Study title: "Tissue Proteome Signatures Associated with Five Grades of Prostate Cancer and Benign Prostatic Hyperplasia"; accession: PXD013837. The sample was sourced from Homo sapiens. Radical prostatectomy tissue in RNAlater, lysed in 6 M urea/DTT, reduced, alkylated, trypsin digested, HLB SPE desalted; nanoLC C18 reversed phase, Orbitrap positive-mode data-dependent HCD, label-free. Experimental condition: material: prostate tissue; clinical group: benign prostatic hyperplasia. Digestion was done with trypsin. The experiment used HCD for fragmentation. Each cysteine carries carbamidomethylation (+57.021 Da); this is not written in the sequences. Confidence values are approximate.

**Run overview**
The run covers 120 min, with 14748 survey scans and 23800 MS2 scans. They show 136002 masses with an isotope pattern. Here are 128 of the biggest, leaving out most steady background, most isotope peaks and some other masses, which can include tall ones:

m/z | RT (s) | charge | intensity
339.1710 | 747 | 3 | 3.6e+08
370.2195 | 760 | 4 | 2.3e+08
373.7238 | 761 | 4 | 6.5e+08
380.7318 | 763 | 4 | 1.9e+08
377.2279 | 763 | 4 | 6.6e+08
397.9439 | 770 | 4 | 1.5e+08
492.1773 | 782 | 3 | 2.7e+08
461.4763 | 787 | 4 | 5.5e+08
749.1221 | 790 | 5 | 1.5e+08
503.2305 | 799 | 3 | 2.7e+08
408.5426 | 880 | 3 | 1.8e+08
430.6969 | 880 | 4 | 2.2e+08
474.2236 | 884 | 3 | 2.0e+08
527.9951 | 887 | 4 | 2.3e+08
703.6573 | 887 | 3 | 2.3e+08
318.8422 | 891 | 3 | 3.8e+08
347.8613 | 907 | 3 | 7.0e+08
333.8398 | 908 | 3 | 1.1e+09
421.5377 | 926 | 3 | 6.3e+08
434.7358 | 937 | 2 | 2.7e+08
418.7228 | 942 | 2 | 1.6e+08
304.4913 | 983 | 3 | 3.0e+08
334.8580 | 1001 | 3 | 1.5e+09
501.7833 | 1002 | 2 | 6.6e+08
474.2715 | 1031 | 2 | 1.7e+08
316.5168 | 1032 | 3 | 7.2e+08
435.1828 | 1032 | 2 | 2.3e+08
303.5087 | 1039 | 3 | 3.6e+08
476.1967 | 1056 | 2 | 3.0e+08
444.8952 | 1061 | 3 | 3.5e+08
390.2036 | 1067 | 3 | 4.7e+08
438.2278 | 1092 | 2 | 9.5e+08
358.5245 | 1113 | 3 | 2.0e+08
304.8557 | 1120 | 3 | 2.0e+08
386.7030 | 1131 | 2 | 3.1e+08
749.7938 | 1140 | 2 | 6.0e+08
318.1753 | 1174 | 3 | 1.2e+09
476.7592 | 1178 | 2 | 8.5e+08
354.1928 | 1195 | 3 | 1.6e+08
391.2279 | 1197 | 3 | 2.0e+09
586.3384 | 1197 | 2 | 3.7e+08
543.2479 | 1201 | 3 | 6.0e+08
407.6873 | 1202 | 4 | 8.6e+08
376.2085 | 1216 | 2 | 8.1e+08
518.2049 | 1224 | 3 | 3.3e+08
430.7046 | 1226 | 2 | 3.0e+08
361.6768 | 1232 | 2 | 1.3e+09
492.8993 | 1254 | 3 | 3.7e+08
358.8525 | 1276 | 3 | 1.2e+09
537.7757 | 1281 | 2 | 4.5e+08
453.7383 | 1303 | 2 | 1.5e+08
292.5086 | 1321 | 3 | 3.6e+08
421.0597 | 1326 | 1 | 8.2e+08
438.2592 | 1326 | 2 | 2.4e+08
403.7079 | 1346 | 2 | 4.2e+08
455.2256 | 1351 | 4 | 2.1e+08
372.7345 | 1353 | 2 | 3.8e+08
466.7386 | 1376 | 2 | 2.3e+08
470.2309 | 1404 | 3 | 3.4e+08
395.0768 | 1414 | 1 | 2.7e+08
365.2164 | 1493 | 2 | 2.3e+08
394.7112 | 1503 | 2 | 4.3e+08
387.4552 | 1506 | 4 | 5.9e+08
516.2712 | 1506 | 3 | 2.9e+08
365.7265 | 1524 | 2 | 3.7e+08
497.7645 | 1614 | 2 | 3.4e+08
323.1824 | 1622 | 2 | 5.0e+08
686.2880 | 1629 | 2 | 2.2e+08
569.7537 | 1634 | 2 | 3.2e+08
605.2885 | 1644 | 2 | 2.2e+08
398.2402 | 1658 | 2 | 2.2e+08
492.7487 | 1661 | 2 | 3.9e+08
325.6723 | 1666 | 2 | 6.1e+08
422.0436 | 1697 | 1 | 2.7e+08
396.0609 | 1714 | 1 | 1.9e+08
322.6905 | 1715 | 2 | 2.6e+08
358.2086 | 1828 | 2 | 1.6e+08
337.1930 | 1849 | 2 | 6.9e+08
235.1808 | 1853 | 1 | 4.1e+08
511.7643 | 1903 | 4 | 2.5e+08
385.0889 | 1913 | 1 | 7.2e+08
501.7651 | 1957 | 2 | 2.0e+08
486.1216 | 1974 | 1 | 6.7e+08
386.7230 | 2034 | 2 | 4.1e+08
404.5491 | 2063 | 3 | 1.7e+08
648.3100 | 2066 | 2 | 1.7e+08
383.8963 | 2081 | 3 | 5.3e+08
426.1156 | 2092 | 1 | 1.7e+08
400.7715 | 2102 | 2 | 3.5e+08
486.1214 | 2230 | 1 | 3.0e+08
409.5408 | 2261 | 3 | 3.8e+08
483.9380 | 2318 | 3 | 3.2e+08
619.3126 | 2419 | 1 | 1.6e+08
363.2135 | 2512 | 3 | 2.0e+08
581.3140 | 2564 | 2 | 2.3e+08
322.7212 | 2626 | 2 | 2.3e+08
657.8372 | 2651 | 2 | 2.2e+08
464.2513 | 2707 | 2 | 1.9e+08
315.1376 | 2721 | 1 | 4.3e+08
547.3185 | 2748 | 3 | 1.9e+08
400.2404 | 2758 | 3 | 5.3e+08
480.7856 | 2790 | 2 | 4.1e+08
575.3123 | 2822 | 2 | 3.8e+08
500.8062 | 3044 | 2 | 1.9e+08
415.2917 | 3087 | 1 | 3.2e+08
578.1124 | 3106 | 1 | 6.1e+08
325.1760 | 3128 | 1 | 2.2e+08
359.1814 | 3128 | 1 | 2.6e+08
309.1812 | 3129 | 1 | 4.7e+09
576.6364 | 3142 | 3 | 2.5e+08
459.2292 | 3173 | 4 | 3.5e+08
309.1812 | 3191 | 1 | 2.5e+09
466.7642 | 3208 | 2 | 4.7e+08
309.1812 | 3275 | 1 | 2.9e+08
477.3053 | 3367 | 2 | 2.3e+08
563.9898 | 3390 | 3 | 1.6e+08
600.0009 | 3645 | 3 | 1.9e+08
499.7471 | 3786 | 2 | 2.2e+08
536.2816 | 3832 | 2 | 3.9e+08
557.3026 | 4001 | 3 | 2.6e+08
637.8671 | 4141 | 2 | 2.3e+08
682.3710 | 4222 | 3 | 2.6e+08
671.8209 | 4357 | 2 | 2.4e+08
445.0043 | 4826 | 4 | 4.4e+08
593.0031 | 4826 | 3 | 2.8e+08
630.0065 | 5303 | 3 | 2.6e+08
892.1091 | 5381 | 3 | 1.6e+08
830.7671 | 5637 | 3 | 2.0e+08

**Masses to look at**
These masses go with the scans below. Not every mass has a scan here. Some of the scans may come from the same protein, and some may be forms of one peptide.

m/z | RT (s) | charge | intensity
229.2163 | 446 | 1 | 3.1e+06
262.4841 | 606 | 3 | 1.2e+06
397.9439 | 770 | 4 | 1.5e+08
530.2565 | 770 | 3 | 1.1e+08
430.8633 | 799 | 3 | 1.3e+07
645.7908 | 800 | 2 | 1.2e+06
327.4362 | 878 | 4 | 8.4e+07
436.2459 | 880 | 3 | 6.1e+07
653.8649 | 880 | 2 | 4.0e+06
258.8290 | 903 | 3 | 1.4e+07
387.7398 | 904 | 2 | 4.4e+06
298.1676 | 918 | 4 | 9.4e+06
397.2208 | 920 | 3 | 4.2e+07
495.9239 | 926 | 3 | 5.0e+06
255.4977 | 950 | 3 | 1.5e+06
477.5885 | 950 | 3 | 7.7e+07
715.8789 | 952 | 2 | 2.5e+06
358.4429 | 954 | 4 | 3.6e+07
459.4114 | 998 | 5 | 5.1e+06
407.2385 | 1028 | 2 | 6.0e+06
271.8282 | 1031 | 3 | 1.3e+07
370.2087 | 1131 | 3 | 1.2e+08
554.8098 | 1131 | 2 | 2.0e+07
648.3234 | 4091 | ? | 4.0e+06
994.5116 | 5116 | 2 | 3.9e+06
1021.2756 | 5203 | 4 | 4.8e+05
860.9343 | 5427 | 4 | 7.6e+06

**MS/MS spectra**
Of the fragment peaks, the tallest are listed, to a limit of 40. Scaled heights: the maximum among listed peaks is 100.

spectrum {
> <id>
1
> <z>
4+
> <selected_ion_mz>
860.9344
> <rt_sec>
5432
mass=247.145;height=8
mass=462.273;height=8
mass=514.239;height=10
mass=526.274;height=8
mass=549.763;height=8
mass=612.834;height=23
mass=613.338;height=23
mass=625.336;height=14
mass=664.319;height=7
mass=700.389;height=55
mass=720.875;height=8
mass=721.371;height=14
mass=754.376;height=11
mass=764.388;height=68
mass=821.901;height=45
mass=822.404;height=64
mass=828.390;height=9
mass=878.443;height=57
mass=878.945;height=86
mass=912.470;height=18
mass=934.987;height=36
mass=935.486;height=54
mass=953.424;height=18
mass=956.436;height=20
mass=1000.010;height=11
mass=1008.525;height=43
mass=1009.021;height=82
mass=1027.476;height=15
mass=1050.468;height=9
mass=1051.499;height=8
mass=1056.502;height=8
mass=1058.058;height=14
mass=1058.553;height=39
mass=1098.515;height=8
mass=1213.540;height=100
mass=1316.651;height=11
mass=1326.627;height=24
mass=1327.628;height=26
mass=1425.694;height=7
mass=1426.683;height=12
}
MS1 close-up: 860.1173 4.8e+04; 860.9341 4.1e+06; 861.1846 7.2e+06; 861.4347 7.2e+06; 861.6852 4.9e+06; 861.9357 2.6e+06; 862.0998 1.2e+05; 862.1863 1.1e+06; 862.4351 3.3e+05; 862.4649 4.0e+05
Interpretation: YPPPAVESDAADIVFLIDSSEGVRPDGFAHIR [80%] / PYPPAVESDAADIVFLIDSSEGVRPDGFAHIR [15%]
The order of two neighbouring residues is in doubt.
From: Collagen alpha-3(VI) chain (COL6A3, P12111), if the peptide is right
Ions assigned for the first candidate: internal VF (247.145); internal PPPAV (462.273); b5 (526.274); y11²⁺ (612.834); y11²⁺ iso1 (613.338); b6 (625.336); y6 (700.389); y13²⁺ (720.875); y13²⁺ iso1 (721.371); b7 (754.376); y14²⁺ (764.388); y15²⁺ (821.901); y15²⁺ iso1 (822.404); y16²⁺ (878.443); y16²⁺ iso1 (878.945); y8 (912.470); y17²⁺ (934.987); y17²⁺ iso1 (935.486); b9 (956.436); y18-NH3²⁺ (1000.010); y18²⁺ (1008.525); y18²⁺ iso1 (1009.021); b10 (1027.476); y19²⁺ (1058.058); b11 (1098.515); b12 (1213.540); b13 (1326.627); b13 iso1 (1327.628); b14 (1425.694)

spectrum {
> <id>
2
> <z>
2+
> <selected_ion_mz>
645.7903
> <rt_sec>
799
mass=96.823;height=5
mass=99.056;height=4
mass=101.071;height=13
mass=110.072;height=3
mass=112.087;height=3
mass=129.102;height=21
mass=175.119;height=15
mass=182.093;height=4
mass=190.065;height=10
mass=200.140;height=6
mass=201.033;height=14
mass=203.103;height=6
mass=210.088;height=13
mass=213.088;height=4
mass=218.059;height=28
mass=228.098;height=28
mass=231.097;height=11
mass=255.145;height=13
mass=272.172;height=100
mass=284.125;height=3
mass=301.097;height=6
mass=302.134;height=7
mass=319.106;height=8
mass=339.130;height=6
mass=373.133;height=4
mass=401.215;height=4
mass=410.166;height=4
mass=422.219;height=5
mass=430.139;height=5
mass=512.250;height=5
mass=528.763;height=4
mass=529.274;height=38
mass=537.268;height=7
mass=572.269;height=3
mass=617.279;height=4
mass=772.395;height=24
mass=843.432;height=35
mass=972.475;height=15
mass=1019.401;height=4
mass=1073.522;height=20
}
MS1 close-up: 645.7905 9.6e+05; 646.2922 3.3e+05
Interpretation: GCTEAKDQEPR [99%]
From: CD177 antigen (CD177, Q8N6Q3)
Ions assigned: Imm-Q (101.071); Imm-R-NH3 (112.087); y1 (175.119); a2 (190.065); internal AK (200.140); internal TE-CO (203.103); internal TE-H2O (213.088); b2 (218.059); internal TE (231.097); y2-NH3 (255.145); y2 (272.172); internal TEA-H2O (284.125); b3-H2O (301.097); internal TEA (302.134); b3 (319.106); internal DQE (373.133); y3 (401.215); y7²⁺ (422.219); b4-H2O (430.139); y4-NH3 (512.250); y4 (529.274); y9²⁺ (537.268); y10²⁺ (617.279); y6 (772.395); y7 (843.432); y8 (972.475); b9 (1019.401); y9 (1073.522)

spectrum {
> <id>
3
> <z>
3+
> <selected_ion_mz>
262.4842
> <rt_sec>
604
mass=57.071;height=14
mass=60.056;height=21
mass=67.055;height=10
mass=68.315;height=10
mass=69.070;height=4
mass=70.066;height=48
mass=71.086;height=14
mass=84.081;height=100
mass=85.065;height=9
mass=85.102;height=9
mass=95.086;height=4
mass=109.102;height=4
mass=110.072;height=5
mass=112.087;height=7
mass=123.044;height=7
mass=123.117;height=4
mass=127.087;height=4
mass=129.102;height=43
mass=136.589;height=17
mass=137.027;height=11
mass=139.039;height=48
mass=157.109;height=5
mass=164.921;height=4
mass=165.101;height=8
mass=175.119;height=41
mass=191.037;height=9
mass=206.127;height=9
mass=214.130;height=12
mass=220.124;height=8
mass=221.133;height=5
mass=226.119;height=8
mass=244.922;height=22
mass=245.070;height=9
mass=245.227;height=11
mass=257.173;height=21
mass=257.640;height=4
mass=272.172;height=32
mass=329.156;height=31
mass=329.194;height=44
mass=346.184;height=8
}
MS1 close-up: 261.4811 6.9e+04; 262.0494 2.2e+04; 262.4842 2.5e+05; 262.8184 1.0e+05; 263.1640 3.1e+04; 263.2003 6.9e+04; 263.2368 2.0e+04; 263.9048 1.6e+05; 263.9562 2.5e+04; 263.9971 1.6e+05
Interpretation: RGDKGPR [90%]
From: Collagen alpha-3(VI) chain (COL6A3, P12111)
Ions assigned: Imm-P (70.066); Imm-K-NH3 (84.081); Imm-R-NH3 (112.087); y2²⁺ (136.589); y1-H2O (157.109); y3²⁺ (165.101); y1 (175.119); b2 (214.130); b4-H2O²⁺ (220.124); b5²⁺ (257.640); y2 (272.172); b3 (329.156); y3 (329.194)

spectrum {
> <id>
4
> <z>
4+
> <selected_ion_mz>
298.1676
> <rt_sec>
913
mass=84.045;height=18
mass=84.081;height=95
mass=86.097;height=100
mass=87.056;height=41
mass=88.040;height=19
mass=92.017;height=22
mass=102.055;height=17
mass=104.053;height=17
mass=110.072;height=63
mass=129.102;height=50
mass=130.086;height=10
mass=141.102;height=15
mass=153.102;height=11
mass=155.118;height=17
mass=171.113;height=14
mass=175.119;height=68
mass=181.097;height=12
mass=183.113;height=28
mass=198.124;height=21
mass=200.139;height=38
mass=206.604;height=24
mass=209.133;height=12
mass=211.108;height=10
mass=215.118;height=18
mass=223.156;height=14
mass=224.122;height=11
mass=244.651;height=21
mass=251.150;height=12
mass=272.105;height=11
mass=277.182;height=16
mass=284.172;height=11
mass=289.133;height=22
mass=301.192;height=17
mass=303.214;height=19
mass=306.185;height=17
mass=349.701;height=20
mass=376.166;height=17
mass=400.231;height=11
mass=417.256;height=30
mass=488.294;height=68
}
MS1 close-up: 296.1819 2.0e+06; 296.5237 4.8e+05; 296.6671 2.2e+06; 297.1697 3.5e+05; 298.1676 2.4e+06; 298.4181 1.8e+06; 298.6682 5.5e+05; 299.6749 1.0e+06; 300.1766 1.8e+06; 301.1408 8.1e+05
Interpretation: KCSVNLANKR [99%]
From: Isoform 1 of Four and a half LIM domains protein 1 (FHL1, Q13642-1) (or a close relative)
Ions assigned: Imm-K-NH3 (84.081); Imm-L/I (86.097); Imm-N (87.056); y1 (175.119); y3²⁺ (209.133); y4²⁺ (244.651); b2-NH3 (272.105); b2 (289.133); y5²⁺ (301.192); y2 (303.214); y6-NH3²⁺ (349.701); b3 (376.166); y3-NH3 (400.231); y3 (417.256); y4 (488.294)

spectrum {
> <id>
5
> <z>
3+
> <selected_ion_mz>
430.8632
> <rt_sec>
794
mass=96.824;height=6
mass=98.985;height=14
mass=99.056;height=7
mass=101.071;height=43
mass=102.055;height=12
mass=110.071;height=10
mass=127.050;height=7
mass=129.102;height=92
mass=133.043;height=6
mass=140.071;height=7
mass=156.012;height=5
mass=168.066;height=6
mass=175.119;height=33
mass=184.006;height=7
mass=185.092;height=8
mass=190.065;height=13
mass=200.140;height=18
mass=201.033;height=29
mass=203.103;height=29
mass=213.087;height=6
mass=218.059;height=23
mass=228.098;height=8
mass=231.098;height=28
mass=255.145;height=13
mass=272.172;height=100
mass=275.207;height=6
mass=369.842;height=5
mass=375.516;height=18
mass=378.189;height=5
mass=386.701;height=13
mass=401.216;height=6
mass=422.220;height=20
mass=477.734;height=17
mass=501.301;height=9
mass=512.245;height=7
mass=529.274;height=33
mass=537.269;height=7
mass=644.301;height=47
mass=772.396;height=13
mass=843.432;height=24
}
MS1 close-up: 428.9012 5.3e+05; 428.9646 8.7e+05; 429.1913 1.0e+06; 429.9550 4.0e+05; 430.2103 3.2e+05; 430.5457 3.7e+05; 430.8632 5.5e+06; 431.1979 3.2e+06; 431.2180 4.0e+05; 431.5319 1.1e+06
The same neutral mass as scan 2, at another charge and at about the same time. Shared peaks include scan 2's y1, y2, y3, y4, y6, y7, y7²⁺ and y9²⁺.
Interpretation: GCTEAKDQEPR [99%]
From: CD177 antigen (CD177, Q8N6Q3)
Ions assigned: Imm-Q (101.071); Imm-E (102.055); Imm-C(cam) (133.043); y1 (175.119); a2 (190.065); internal AK (200.140); internal TE-CO (203.103); internal TE-H2O (213.087); b2 (218.059); internal TE (231.098); y2-NH3 (255.145); y2 (272.172); y6-NH3²⁺ (378.189); y6²⁺ (386.701); y3 (401.216); y7²⁺ (422.220); y8-H2O²⁺ (477.734); y4-NH3 (512.245); y4 (529.274); y9²⁺ (537.269); y5 (644.301); y6 (772.396); y7 (843.432)

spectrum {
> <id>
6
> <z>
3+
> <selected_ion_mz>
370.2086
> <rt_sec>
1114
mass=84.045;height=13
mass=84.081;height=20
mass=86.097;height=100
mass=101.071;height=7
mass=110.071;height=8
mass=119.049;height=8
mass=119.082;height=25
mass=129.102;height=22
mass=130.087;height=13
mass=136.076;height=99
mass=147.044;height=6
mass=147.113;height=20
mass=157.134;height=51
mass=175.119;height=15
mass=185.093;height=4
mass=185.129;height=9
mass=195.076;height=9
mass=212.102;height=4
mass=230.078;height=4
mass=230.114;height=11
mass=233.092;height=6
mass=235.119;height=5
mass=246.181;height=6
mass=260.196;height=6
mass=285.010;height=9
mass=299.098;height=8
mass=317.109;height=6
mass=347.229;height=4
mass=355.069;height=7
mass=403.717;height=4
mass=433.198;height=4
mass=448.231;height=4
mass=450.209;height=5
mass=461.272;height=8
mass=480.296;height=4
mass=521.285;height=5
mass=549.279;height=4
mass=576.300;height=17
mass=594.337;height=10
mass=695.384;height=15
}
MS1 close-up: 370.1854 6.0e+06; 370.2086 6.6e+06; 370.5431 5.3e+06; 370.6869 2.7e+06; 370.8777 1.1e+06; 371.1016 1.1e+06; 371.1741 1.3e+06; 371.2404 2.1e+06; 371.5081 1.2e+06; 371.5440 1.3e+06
Interpretation: ALTQTGGPHVK [99%]
From: Filamin-A (FLNA, P21333)
Ions assigned: Imm-Q-NH3 (84.045); Imm-K-NH3 (84.081); Imm-L/I (86.097); Imm-Q (101.071); Imm-H (110.071); y1-H2O (129.102); y1-NH3 (130.087); y1 (147.113); a2 (157.134); b2 (185.129); internal GGP (212.102); internal TQ (230.114); internal PH (235.119); y2 (246.181); y4 (480.296); y6 (594.337); y7 (695.384)

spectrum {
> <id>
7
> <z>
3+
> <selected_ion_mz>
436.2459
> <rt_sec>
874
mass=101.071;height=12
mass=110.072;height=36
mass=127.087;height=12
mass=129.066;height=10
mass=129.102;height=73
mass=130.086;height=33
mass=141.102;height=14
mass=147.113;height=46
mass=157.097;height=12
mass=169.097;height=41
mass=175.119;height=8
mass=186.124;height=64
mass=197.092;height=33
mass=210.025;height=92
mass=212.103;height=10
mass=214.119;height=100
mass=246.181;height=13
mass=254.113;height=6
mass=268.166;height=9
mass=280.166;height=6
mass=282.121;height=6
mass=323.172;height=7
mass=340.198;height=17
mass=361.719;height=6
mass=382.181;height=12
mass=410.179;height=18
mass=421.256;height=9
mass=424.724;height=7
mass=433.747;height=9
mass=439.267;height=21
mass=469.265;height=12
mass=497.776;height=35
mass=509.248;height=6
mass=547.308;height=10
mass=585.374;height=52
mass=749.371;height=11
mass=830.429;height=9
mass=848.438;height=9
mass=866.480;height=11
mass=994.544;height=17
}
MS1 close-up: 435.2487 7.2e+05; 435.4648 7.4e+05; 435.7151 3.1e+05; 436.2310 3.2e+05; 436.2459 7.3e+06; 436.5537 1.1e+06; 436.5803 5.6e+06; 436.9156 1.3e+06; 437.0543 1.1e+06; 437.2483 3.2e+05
Interpretation: VNVGAGSHPNKVK [99%]
From: Filamin-A (FLNA, P21333)
Ions assigned: internal GA-CO (101.071); Imm-H (110.072); internal GA (129.066); y1-H2O (129.102); y1-NH3 (130.086); y1 (147.113); internal VG (157.097); a2 (186.124); b2-NH3 (197.092); internal PN (212.103); b2 (214.119); y2 (246.181); internal GSH (282.121); internal PNK (340.198); y6²⁺ (361.719); y8²⁺ (433.747); internal PNKV (439.267); y9²⁺ (469.265); y10²⁺ (497.776); y11²⁺ (547.308); y5 (585.374); y8 (866.480); y10 (994.544)

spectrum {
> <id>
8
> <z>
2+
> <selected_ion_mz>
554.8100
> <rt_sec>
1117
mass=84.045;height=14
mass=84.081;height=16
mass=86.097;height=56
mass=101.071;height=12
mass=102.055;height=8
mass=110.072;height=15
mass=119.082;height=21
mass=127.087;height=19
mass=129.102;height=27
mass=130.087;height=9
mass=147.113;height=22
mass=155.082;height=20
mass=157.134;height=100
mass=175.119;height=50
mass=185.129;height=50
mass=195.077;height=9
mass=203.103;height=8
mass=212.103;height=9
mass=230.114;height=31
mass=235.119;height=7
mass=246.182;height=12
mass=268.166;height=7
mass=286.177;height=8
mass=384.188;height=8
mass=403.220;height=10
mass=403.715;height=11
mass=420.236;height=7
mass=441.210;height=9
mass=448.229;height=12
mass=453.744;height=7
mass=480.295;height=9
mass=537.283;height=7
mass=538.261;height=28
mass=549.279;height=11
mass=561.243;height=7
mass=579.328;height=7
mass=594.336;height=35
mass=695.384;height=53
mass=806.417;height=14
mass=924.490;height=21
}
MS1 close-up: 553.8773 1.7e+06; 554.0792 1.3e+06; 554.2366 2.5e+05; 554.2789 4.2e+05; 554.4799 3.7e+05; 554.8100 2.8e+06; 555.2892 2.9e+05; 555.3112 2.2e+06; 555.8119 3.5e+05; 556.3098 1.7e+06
Same neutral mass as scan 6, in a different charge state and at about the same time. Shared peaks include scan 6's b2, y1, y2, y4, y6 and y7.
Interpretation: ALTQTGGPHVK [99%]
From: Filamin-A (FLNA, P21333)
Ions assigned: Imm-Q-NH3 (84.045); Imm-K-NH3 (84.081); Imm-L/I (86.097); Imm-Q (101.071); Imm-H (110.072); internal GP-CO (127.087); y1-H2O (129.102); y1-NH3 (130.087); y1 (147.113); internal GP (155.082); a2 (157.134); b2 (185.129); internal GGP (212.103); internal TQ (230.114); internal PH (235.119); y2 (246.182); b3-H2O (268.166); b3 (286.177); y8-H2O²⁺ (403.220); y8-NH3²⁺ (403.715); y9-H2O²⁺ (453.744); y4 (480.295); y6 (594.336); y7 (695.384); y8-NH3 (806.417); y9 (924.490)

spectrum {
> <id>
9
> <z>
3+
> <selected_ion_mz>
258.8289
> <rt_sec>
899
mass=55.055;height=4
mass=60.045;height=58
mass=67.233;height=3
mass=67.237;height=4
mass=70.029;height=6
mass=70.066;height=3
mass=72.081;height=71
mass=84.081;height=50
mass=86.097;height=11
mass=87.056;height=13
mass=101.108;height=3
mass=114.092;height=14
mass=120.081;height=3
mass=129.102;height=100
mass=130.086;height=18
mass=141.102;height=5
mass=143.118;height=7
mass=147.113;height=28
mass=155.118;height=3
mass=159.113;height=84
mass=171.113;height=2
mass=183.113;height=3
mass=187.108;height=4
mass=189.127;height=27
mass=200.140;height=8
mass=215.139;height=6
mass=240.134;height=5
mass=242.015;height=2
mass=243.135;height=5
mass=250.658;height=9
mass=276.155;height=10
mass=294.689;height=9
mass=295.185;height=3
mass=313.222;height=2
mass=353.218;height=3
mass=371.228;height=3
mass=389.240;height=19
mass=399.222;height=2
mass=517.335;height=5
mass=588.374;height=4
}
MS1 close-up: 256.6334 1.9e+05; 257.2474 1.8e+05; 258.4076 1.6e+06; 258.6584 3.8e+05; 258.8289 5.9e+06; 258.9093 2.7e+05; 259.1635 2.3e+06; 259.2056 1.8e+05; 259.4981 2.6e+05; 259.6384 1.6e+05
Interpretation: SVAKLEK [99%]
From: Tropomyosin beta chain (TPM2, P07951) (or a close relative)
Ions assigned: a1 (60.045); Imm-V (72.081); Imm-K-NH3 (84.081); Imm-L/I (86.097); Imm-K (101.108); y1-H2O (129.102); y1-NH3 (130.086); internal VA-CO (143.118); y1 (147.113); a2 (159.113); internal VA (171.113); b2 (187.108); internal AK (200.140); internal LE-CO (215.139); b3-H2O (240.134); internal LE (243.135); y4-NH3²⁺ (250.658); y2 (276.155); y5²⁺ (294.689); internal AKL (313.222); y3-H2O (371.228); y3 (389.240); y4 (517.335); y5 (588.374)

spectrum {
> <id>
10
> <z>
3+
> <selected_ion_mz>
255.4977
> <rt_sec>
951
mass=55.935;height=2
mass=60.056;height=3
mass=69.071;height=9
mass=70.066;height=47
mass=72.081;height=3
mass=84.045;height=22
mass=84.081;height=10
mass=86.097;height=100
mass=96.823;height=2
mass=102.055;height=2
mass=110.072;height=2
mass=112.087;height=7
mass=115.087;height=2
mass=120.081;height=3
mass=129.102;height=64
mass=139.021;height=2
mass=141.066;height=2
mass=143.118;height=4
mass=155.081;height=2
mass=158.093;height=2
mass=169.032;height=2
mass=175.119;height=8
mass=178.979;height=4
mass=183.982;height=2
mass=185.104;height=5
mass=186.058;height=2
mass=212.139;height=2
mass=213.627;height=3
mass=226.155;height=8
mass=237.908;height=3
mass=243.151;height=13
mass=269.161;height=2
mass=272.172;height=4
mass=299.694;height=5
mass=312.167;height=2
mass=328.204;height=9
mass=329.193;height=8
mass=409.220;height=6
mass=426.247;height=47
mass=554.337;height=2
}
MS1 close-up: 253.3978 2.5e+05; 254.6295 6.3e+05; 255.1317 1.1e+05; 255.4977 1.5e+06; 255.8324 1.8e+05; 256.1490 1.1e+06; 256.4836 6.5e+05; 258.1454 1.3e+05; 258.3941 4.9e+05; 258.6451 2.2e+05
Interpretation: IPKPGPR [98%]
From: NADH dehydrogenase [ubiquinone] flavoprotein 2, mitochondrial (NDUFV2, P19404)
Ions assigned: Imm-P (70.066); Imm-K-NH3 (84.081); Imm-L/I (86.097); Imm-R-NH3 (112.087); internal PG (155.081); y1-NH3 (158.093); y1 (175.119); y4²⁺ (213.627); internal PK (226.155); y5-NH3²⁺ (269.161); y2 (272.172); y3-NH3 (312.167); y3 (329.193); y4-NH3 (409.220); y4 (426.247); y5 (554.337)

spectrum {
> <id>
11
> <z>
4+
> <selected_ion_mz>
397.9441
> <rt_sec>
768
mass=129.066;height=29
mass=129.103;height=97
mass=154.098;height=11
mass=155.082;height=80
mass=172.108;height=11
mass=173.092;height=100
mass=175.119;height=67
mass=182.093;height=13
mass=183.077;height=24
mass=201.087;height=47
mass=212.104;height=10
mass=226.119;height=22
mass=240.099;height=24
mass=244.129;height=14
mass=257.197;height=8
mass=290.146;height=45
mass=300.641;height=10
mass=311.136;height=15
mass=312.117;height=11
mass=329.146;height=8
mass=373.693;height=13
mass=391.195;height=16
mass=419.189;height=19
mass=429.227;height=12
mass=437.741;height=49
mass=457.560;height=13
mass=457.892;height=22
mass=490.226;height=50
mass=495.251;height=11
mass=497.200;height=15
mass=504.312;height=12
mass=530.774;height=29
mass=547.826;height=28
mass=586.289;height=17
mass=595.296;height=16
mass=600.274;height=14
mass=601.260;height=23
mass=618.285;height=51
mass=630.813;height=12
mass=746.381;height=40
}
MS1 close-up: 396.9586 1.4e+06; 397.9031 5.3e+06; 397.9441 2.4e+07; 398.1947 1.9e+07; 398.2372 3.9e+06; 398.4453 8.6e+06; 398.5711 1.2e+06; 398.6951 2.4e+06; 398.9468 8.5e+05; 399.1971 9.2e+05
Interpretation: AEQAEADKKQAEDR [99%]
From: Tropomyosin beta chain (TPM2, P07951)
Ions assigned: a2 (173.092); y1 (175.119); b2-H2O (183.077); b2 (201.087); internal DK (244.129); internal KK (257.197); y2 (290.146); y5-H2O²⁺ (300.641); b3-H2O (311.136); b3-NH3 (312.117); b3 (329.146); y6²⁺ (373.693); y3 (419.189); y7-NH3²⁺ (429.227); y7²⁺ (437.741); y4 (490.226); y8²⁺ (495.251); y9²⁺ (530.774); y10-H2O²⁺ (586.289); y10²⁺ (595.296); y5-NH3 (601.260); y5 (618.285); y11²⁺ (630.813); y6 (746.381)

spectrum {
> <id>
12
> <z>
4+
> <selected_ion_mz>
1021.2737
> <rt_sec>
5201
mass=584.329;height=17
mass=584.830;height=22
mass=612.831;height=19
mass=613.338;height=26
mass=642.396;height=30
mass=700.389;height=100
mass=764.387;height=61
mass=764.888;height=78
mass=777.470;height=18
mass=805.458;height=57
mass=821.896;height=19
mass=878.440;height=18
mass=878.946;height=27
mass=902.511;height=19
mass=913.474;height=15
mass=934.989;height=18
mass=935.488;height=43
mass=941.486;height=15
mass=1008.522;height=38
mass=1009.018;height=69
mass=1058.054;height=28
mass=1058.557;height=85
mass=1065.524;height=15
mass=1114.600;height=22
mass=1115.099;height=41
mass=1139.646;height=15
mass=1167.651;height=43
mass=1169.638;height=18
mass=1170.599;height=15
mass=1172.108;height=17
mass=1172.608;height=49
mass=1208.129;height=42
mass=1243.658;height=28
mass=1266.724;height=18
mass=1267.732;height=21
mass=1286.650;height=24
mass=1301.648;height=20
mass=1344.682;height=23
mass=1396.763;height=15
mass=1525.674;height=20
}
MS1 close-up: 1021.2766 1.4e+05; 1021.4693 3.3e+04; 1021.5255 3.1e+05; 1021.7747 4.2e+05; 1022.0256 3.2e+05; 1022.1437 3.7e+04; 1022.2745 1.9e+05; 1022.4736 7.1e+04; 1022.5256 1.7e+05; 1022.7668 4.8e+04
Interpretation: LLASTRYPPPAVESDAADIVFLIDSSEGVRPDGFAHIR [90%]
From: Collagen alpha-3(VI) chain (COL6A3, P12111)
Ions assigned: b11²⁺ (584.329); b11²⁺ iso1 (584.830); y11²⁺ (612.831); y11²⁺ iso1 (613.338); b6 (642.396); y6 (700.389); y14²⁺ (764.387); y14²⁺ iso1 (764.888); b7 (805.458); y15²⁺ (821.896); y16²⁺ (878.440); y16²⁺ iso1 (878.946); b8 (902.511); y17²⁺ (934.989); y18²⁺ (1008.522); y18²⁺ iso1 (1009.018); y19²⁺ (1058.054); y20²⁺ (1114.600); y20²⁺ iso1 (1115.099); b11 (1167.651); y21²⁺ (1172.108); b12 (1266.724); b12 iso1 (1267.732)

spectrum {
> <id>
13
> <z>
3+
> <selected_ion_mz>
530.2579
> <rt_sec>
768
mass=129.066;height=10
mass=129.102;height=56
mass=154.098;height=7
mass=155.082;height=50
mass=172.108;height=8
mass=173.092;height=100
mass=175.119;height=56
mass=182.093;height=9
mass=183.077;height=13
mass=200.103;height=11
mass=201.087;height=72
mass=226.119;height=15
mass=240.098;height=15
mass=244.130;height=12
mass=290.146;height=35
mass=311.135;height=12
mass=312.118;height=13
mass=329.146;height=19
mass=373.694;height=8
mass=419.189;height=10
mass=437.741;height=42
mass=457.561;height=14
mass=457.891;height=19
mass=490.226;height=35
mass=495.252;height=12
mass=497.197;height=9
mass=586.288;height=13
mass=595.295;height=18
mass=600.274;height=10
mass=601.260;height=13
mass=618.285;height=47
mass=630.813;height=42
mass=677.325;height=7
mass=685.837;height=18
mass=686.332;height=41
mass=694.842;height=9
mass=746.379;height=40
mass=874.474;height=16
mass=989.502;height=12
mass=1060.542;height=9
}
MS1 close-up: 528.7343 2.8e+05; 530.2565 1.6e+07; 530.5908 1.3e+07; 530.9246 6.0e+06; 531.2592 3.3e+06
The same neutral mass as scan 11, in a different charge state and at about the same time. Shared peaks include that scan's y4, y5, y6, y6²⁺, y7²⁺, y8²⁺, y10²⁺ and y11²⁺.
Interpretation: AEQAEADKKQAEDR [99%]
From: Tropomyosin beta chain (TPM2, P07951)
Ions assigned: internal QA-CO (172.108); a2 (173.092); y1 (175.119); b2-H2O (183.077); internal QA (200.103); b2 (201.087); internal DK (244.130); y2 (290.146); b3-H2O (311.135); b3-NH3 (312.118); b3 (329.146); y6²⁺ (373.694); y3 (419.189); y7²⁺ (437.741); y4 (490.226); y8²⁺ (495.252); y10-H2O²⁺ (586.288); y10²⁺ (595.295); y5-NH3 (601.260); y5 (618.285); y11²⁺ (630.813); y12-H2O²⁺ (685.837); y12-NH3²⁺ (686.332); y12²⁺ (694.842); y6 (746.379); y7 (874.474); y8 (989.502); y9 (1060.542)

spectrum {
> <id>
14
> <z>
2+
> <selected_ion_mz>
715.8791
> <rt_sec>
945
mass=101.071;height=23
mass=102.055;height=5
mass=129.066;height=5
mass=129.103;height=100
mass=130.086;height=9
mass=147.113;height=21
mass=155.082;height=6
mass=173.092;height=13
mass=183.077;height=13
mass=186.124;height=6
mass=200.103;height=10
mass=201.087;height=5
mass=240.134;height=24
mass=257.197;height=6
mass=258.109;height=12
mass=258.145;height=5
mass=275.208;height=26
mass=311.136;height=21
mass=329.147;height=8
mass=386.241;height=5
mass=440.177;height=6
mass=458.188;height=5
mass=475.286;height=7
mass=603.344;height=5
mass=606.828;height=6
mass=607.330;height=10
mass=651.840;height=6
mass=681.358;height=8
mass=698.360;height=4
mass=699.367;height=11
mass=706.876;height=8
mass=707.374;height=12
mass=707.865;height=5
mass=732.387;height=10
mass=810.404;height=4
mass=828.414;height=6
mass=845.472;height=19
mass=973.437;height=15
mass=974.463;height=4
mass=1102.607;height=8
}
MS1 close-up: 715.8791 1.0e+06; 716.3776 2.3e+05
Interpretation: EAQEKLEQAEKK [99%]
From: Tropomyosin beta chain (TPM2, P07951)
Ions assigned: Imm-Q (101.071); a1 (102.055); y1-H2O (129.103); y1-NH3 (130.086); y1 (147.113); a2 (173.092); b2-H2O (183.077); internal AQ (200.103); b2 (201.087); internal EK-H2O (240.134); y2-H2O (257.197); internal QE (258.109); internal EK (258.145); y2 (275.208); b3-H2O (311.136); b3 (329.147); y3-H2O (386.241); b4-H2O (440.177); b4 (458.188); y4 (475.286); y5 (603.344); y10-H2O²⁺ (606.828); y10-NH3²⁺ (607.330); b6-H2O (681.358); b6 (699.367); p-H2O²⁺ (706.876); p-NH3²⁺ (707.374); y6 (732.387); b7-H2O (810.404); b7 (828.414); y7 (845.472); y9 (1102.607)

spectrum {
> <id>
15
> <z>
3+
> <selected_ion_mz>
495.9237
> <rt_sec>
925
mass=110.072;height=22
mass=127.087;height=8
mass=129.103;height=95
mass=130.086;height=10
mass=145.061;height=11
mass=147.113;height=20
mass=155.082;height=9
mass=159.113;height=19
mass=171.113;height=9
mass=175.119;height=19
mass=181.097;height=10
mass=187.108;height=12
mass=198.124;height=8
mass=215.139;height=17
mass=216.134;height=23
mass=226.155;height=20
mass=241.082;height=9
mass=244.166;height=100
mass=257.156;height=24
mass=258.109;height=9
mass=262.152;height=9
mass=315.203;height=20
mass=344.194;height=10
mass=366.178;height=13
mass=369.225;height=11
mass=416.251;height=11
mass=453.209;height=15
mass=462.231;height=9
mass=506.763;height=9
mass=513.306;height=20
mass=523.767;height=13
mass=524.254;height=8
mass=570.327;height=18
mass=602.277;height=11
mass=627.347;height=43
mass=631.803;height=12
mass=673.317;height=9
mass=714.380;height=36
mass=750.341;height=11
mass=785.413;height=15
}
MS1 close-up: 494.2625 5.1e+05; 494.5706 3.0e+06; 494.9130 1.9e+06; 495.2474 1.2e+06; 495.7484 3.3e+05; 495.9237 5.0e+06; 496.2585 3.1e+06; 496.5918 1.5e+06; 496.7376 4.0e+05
Interpretation: VSKQEEASGGPTAPK [99%]
From: Vasodilator-stimulated phosphoprotein (VASP, P50552)
Ions assigned: internal GP-CO (127.087); y1-H2O (129.103); y1-NH3 (130.086); internal SG (145.061); y1 (147.113); internal GP (155.082); a2 (159.113); b2 (187.108); internal SK-H2O (198.124); internal SK (216.134); y2-H2O (226.155); y2 (244.166); y5²⁺ (257.156); internal QE (258.109); b3 (315.203); internal SKQ (344.194); y4 (416.251); y5 (513.306); y6 (570.327); y7 (627.347); y8 (714.380); y9 (785.413)

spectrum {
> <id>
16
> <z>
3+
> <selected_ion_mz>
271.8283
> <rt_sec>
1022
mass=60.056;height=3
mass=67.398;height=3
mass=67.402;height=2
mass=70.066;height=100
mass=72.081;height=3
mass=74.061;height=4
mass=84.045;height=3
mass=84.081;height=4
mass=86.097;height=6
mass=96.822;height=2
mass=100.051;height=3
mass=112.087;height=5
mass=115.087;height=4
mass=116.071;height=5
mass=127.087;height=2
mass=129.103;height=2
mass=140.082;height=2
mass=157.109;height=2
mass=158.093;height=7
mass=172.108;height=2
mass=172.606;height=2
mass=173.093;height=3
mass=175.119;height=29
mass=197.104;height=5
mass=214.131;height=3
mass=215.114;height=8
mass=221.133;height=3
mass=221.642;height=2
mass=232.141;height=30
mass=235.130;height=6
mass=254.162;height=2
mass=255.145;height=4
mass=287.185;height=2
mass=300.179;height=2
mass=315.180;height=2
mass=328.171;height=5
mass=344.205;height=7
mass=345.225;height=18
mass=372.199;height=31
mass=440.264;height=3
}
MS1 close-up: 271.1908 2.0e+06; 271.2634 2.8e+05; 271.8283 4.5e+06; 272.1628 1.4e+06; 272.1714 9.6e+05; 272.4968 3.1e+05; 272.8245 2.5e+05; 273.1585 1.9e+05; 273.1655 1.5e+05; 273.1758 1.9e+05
Interpretation: GRTGPLGR [99%]
From: Collagen alpha-3(VI) chain (COL6A3, P12111)
Ions assigned: Imm-P (70.066); Imm-T (74.061); Imm-L/I (86.097); Imm-R-NH3 (112.087); y1-H2O (157.109); b3²⁺ (158.093); y1 (175.119); b2-NH3 (197.104); b2 (214.131); y2-NH3 (215.114); y4²⁺ (221.642); y2 (232.141); b5²⁺ (235.130); a3 (287.185); b3 (315.180); a4 (344.205); y3 (345.225); b4 (372.199)

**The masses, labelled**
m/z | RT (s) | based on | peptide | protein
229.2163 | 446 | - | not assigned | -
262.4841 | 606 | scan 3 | RGDKGPR | COL6A3
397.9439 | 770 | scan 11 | AEQAEADKKQAEDR | TPM2
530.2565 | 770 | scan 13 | AEQAEADKKQAEDR | TPM2
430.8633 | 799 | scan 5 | GCTEAKDQEPR | CD177
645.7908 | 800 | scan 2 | GCTEAKDQEPR | CD177
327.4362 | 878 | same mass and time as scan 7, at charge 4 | VNVGAGSHPNKVK | FLNA
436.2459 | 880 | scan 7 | VNVGAGSHPNKVK | FLNA
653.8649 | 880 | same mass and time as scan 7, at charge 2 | VNVGAGSHPNKVK | FLNA
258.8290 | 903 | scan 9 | SVAKLEK | TPM2 (or a close relative)
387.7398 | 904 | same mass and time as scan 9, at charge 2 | SVAKLEK | TPM2 (or a close relative)
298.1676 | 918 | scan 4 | KCSVNLANKR | FHL1 (or a close relative)
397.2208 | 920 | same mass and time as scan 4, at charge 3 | KCSVNLANKR | FHL1 (or a close relative)
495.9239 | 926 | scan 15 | VSKQEEASGGPTAPK | VASP
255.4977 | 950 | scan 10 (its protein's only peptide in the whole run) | IPKPGPR | NDUFV2 (rests on one peptide)
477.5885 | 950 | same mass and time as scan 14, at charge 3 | EAQEKLEQAEKK | TPM2
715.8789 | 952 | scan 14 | EAQEKLEQAEKK | TPM2
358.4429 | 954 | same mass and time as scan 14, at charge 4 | EAQEKLEQAEKK | TPM2
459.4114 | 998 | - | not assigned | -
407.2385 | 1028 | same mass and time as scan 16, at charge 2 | GRTGPLGR | COL6A3
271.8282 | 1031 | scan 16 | GRTGPLGR | COL6A3
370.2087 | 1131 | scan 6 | ALTQTGGPHVK | FLNA
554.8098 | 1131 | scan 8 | ALTQTGGPHVK | FLNA
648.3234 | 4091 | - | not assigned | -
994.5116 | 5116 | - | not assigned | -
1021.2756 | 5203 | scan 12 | LLASTRYPPPAVESDAADIVFLIDSSEGVRPDGFAHIR | COL6A3
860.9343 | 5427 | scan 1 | YPPPAVESDAADIVFLIDSSEGVRPDGFAHIR (uncertain) | COL6A3, if the peptide is right

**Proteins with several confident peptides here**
- Scans 3, 12 and 16: 3 peptides of Collagen alpha-3(VI) chain (COL6A3, P12111). These scans cover residues 1419-1456, 2136-2142 and 2264-2271 of its 3177 residues. Scan 1 may belong here too.
- Scans 6, 7 and 8: 2 peptides of Filamin-A (FLNA, P21333). These scans cover residues 761-773 and 1284-1294 of its 2647 residues.
- Scans 9, 11, 13 and 14: 3 peptides of Tropomyosin beta chain (TPM2, P07951). These scans cover residues 22-35, 66-77 and 245-251 of its 284 residues. 1 of the peptides could also come from a close relative.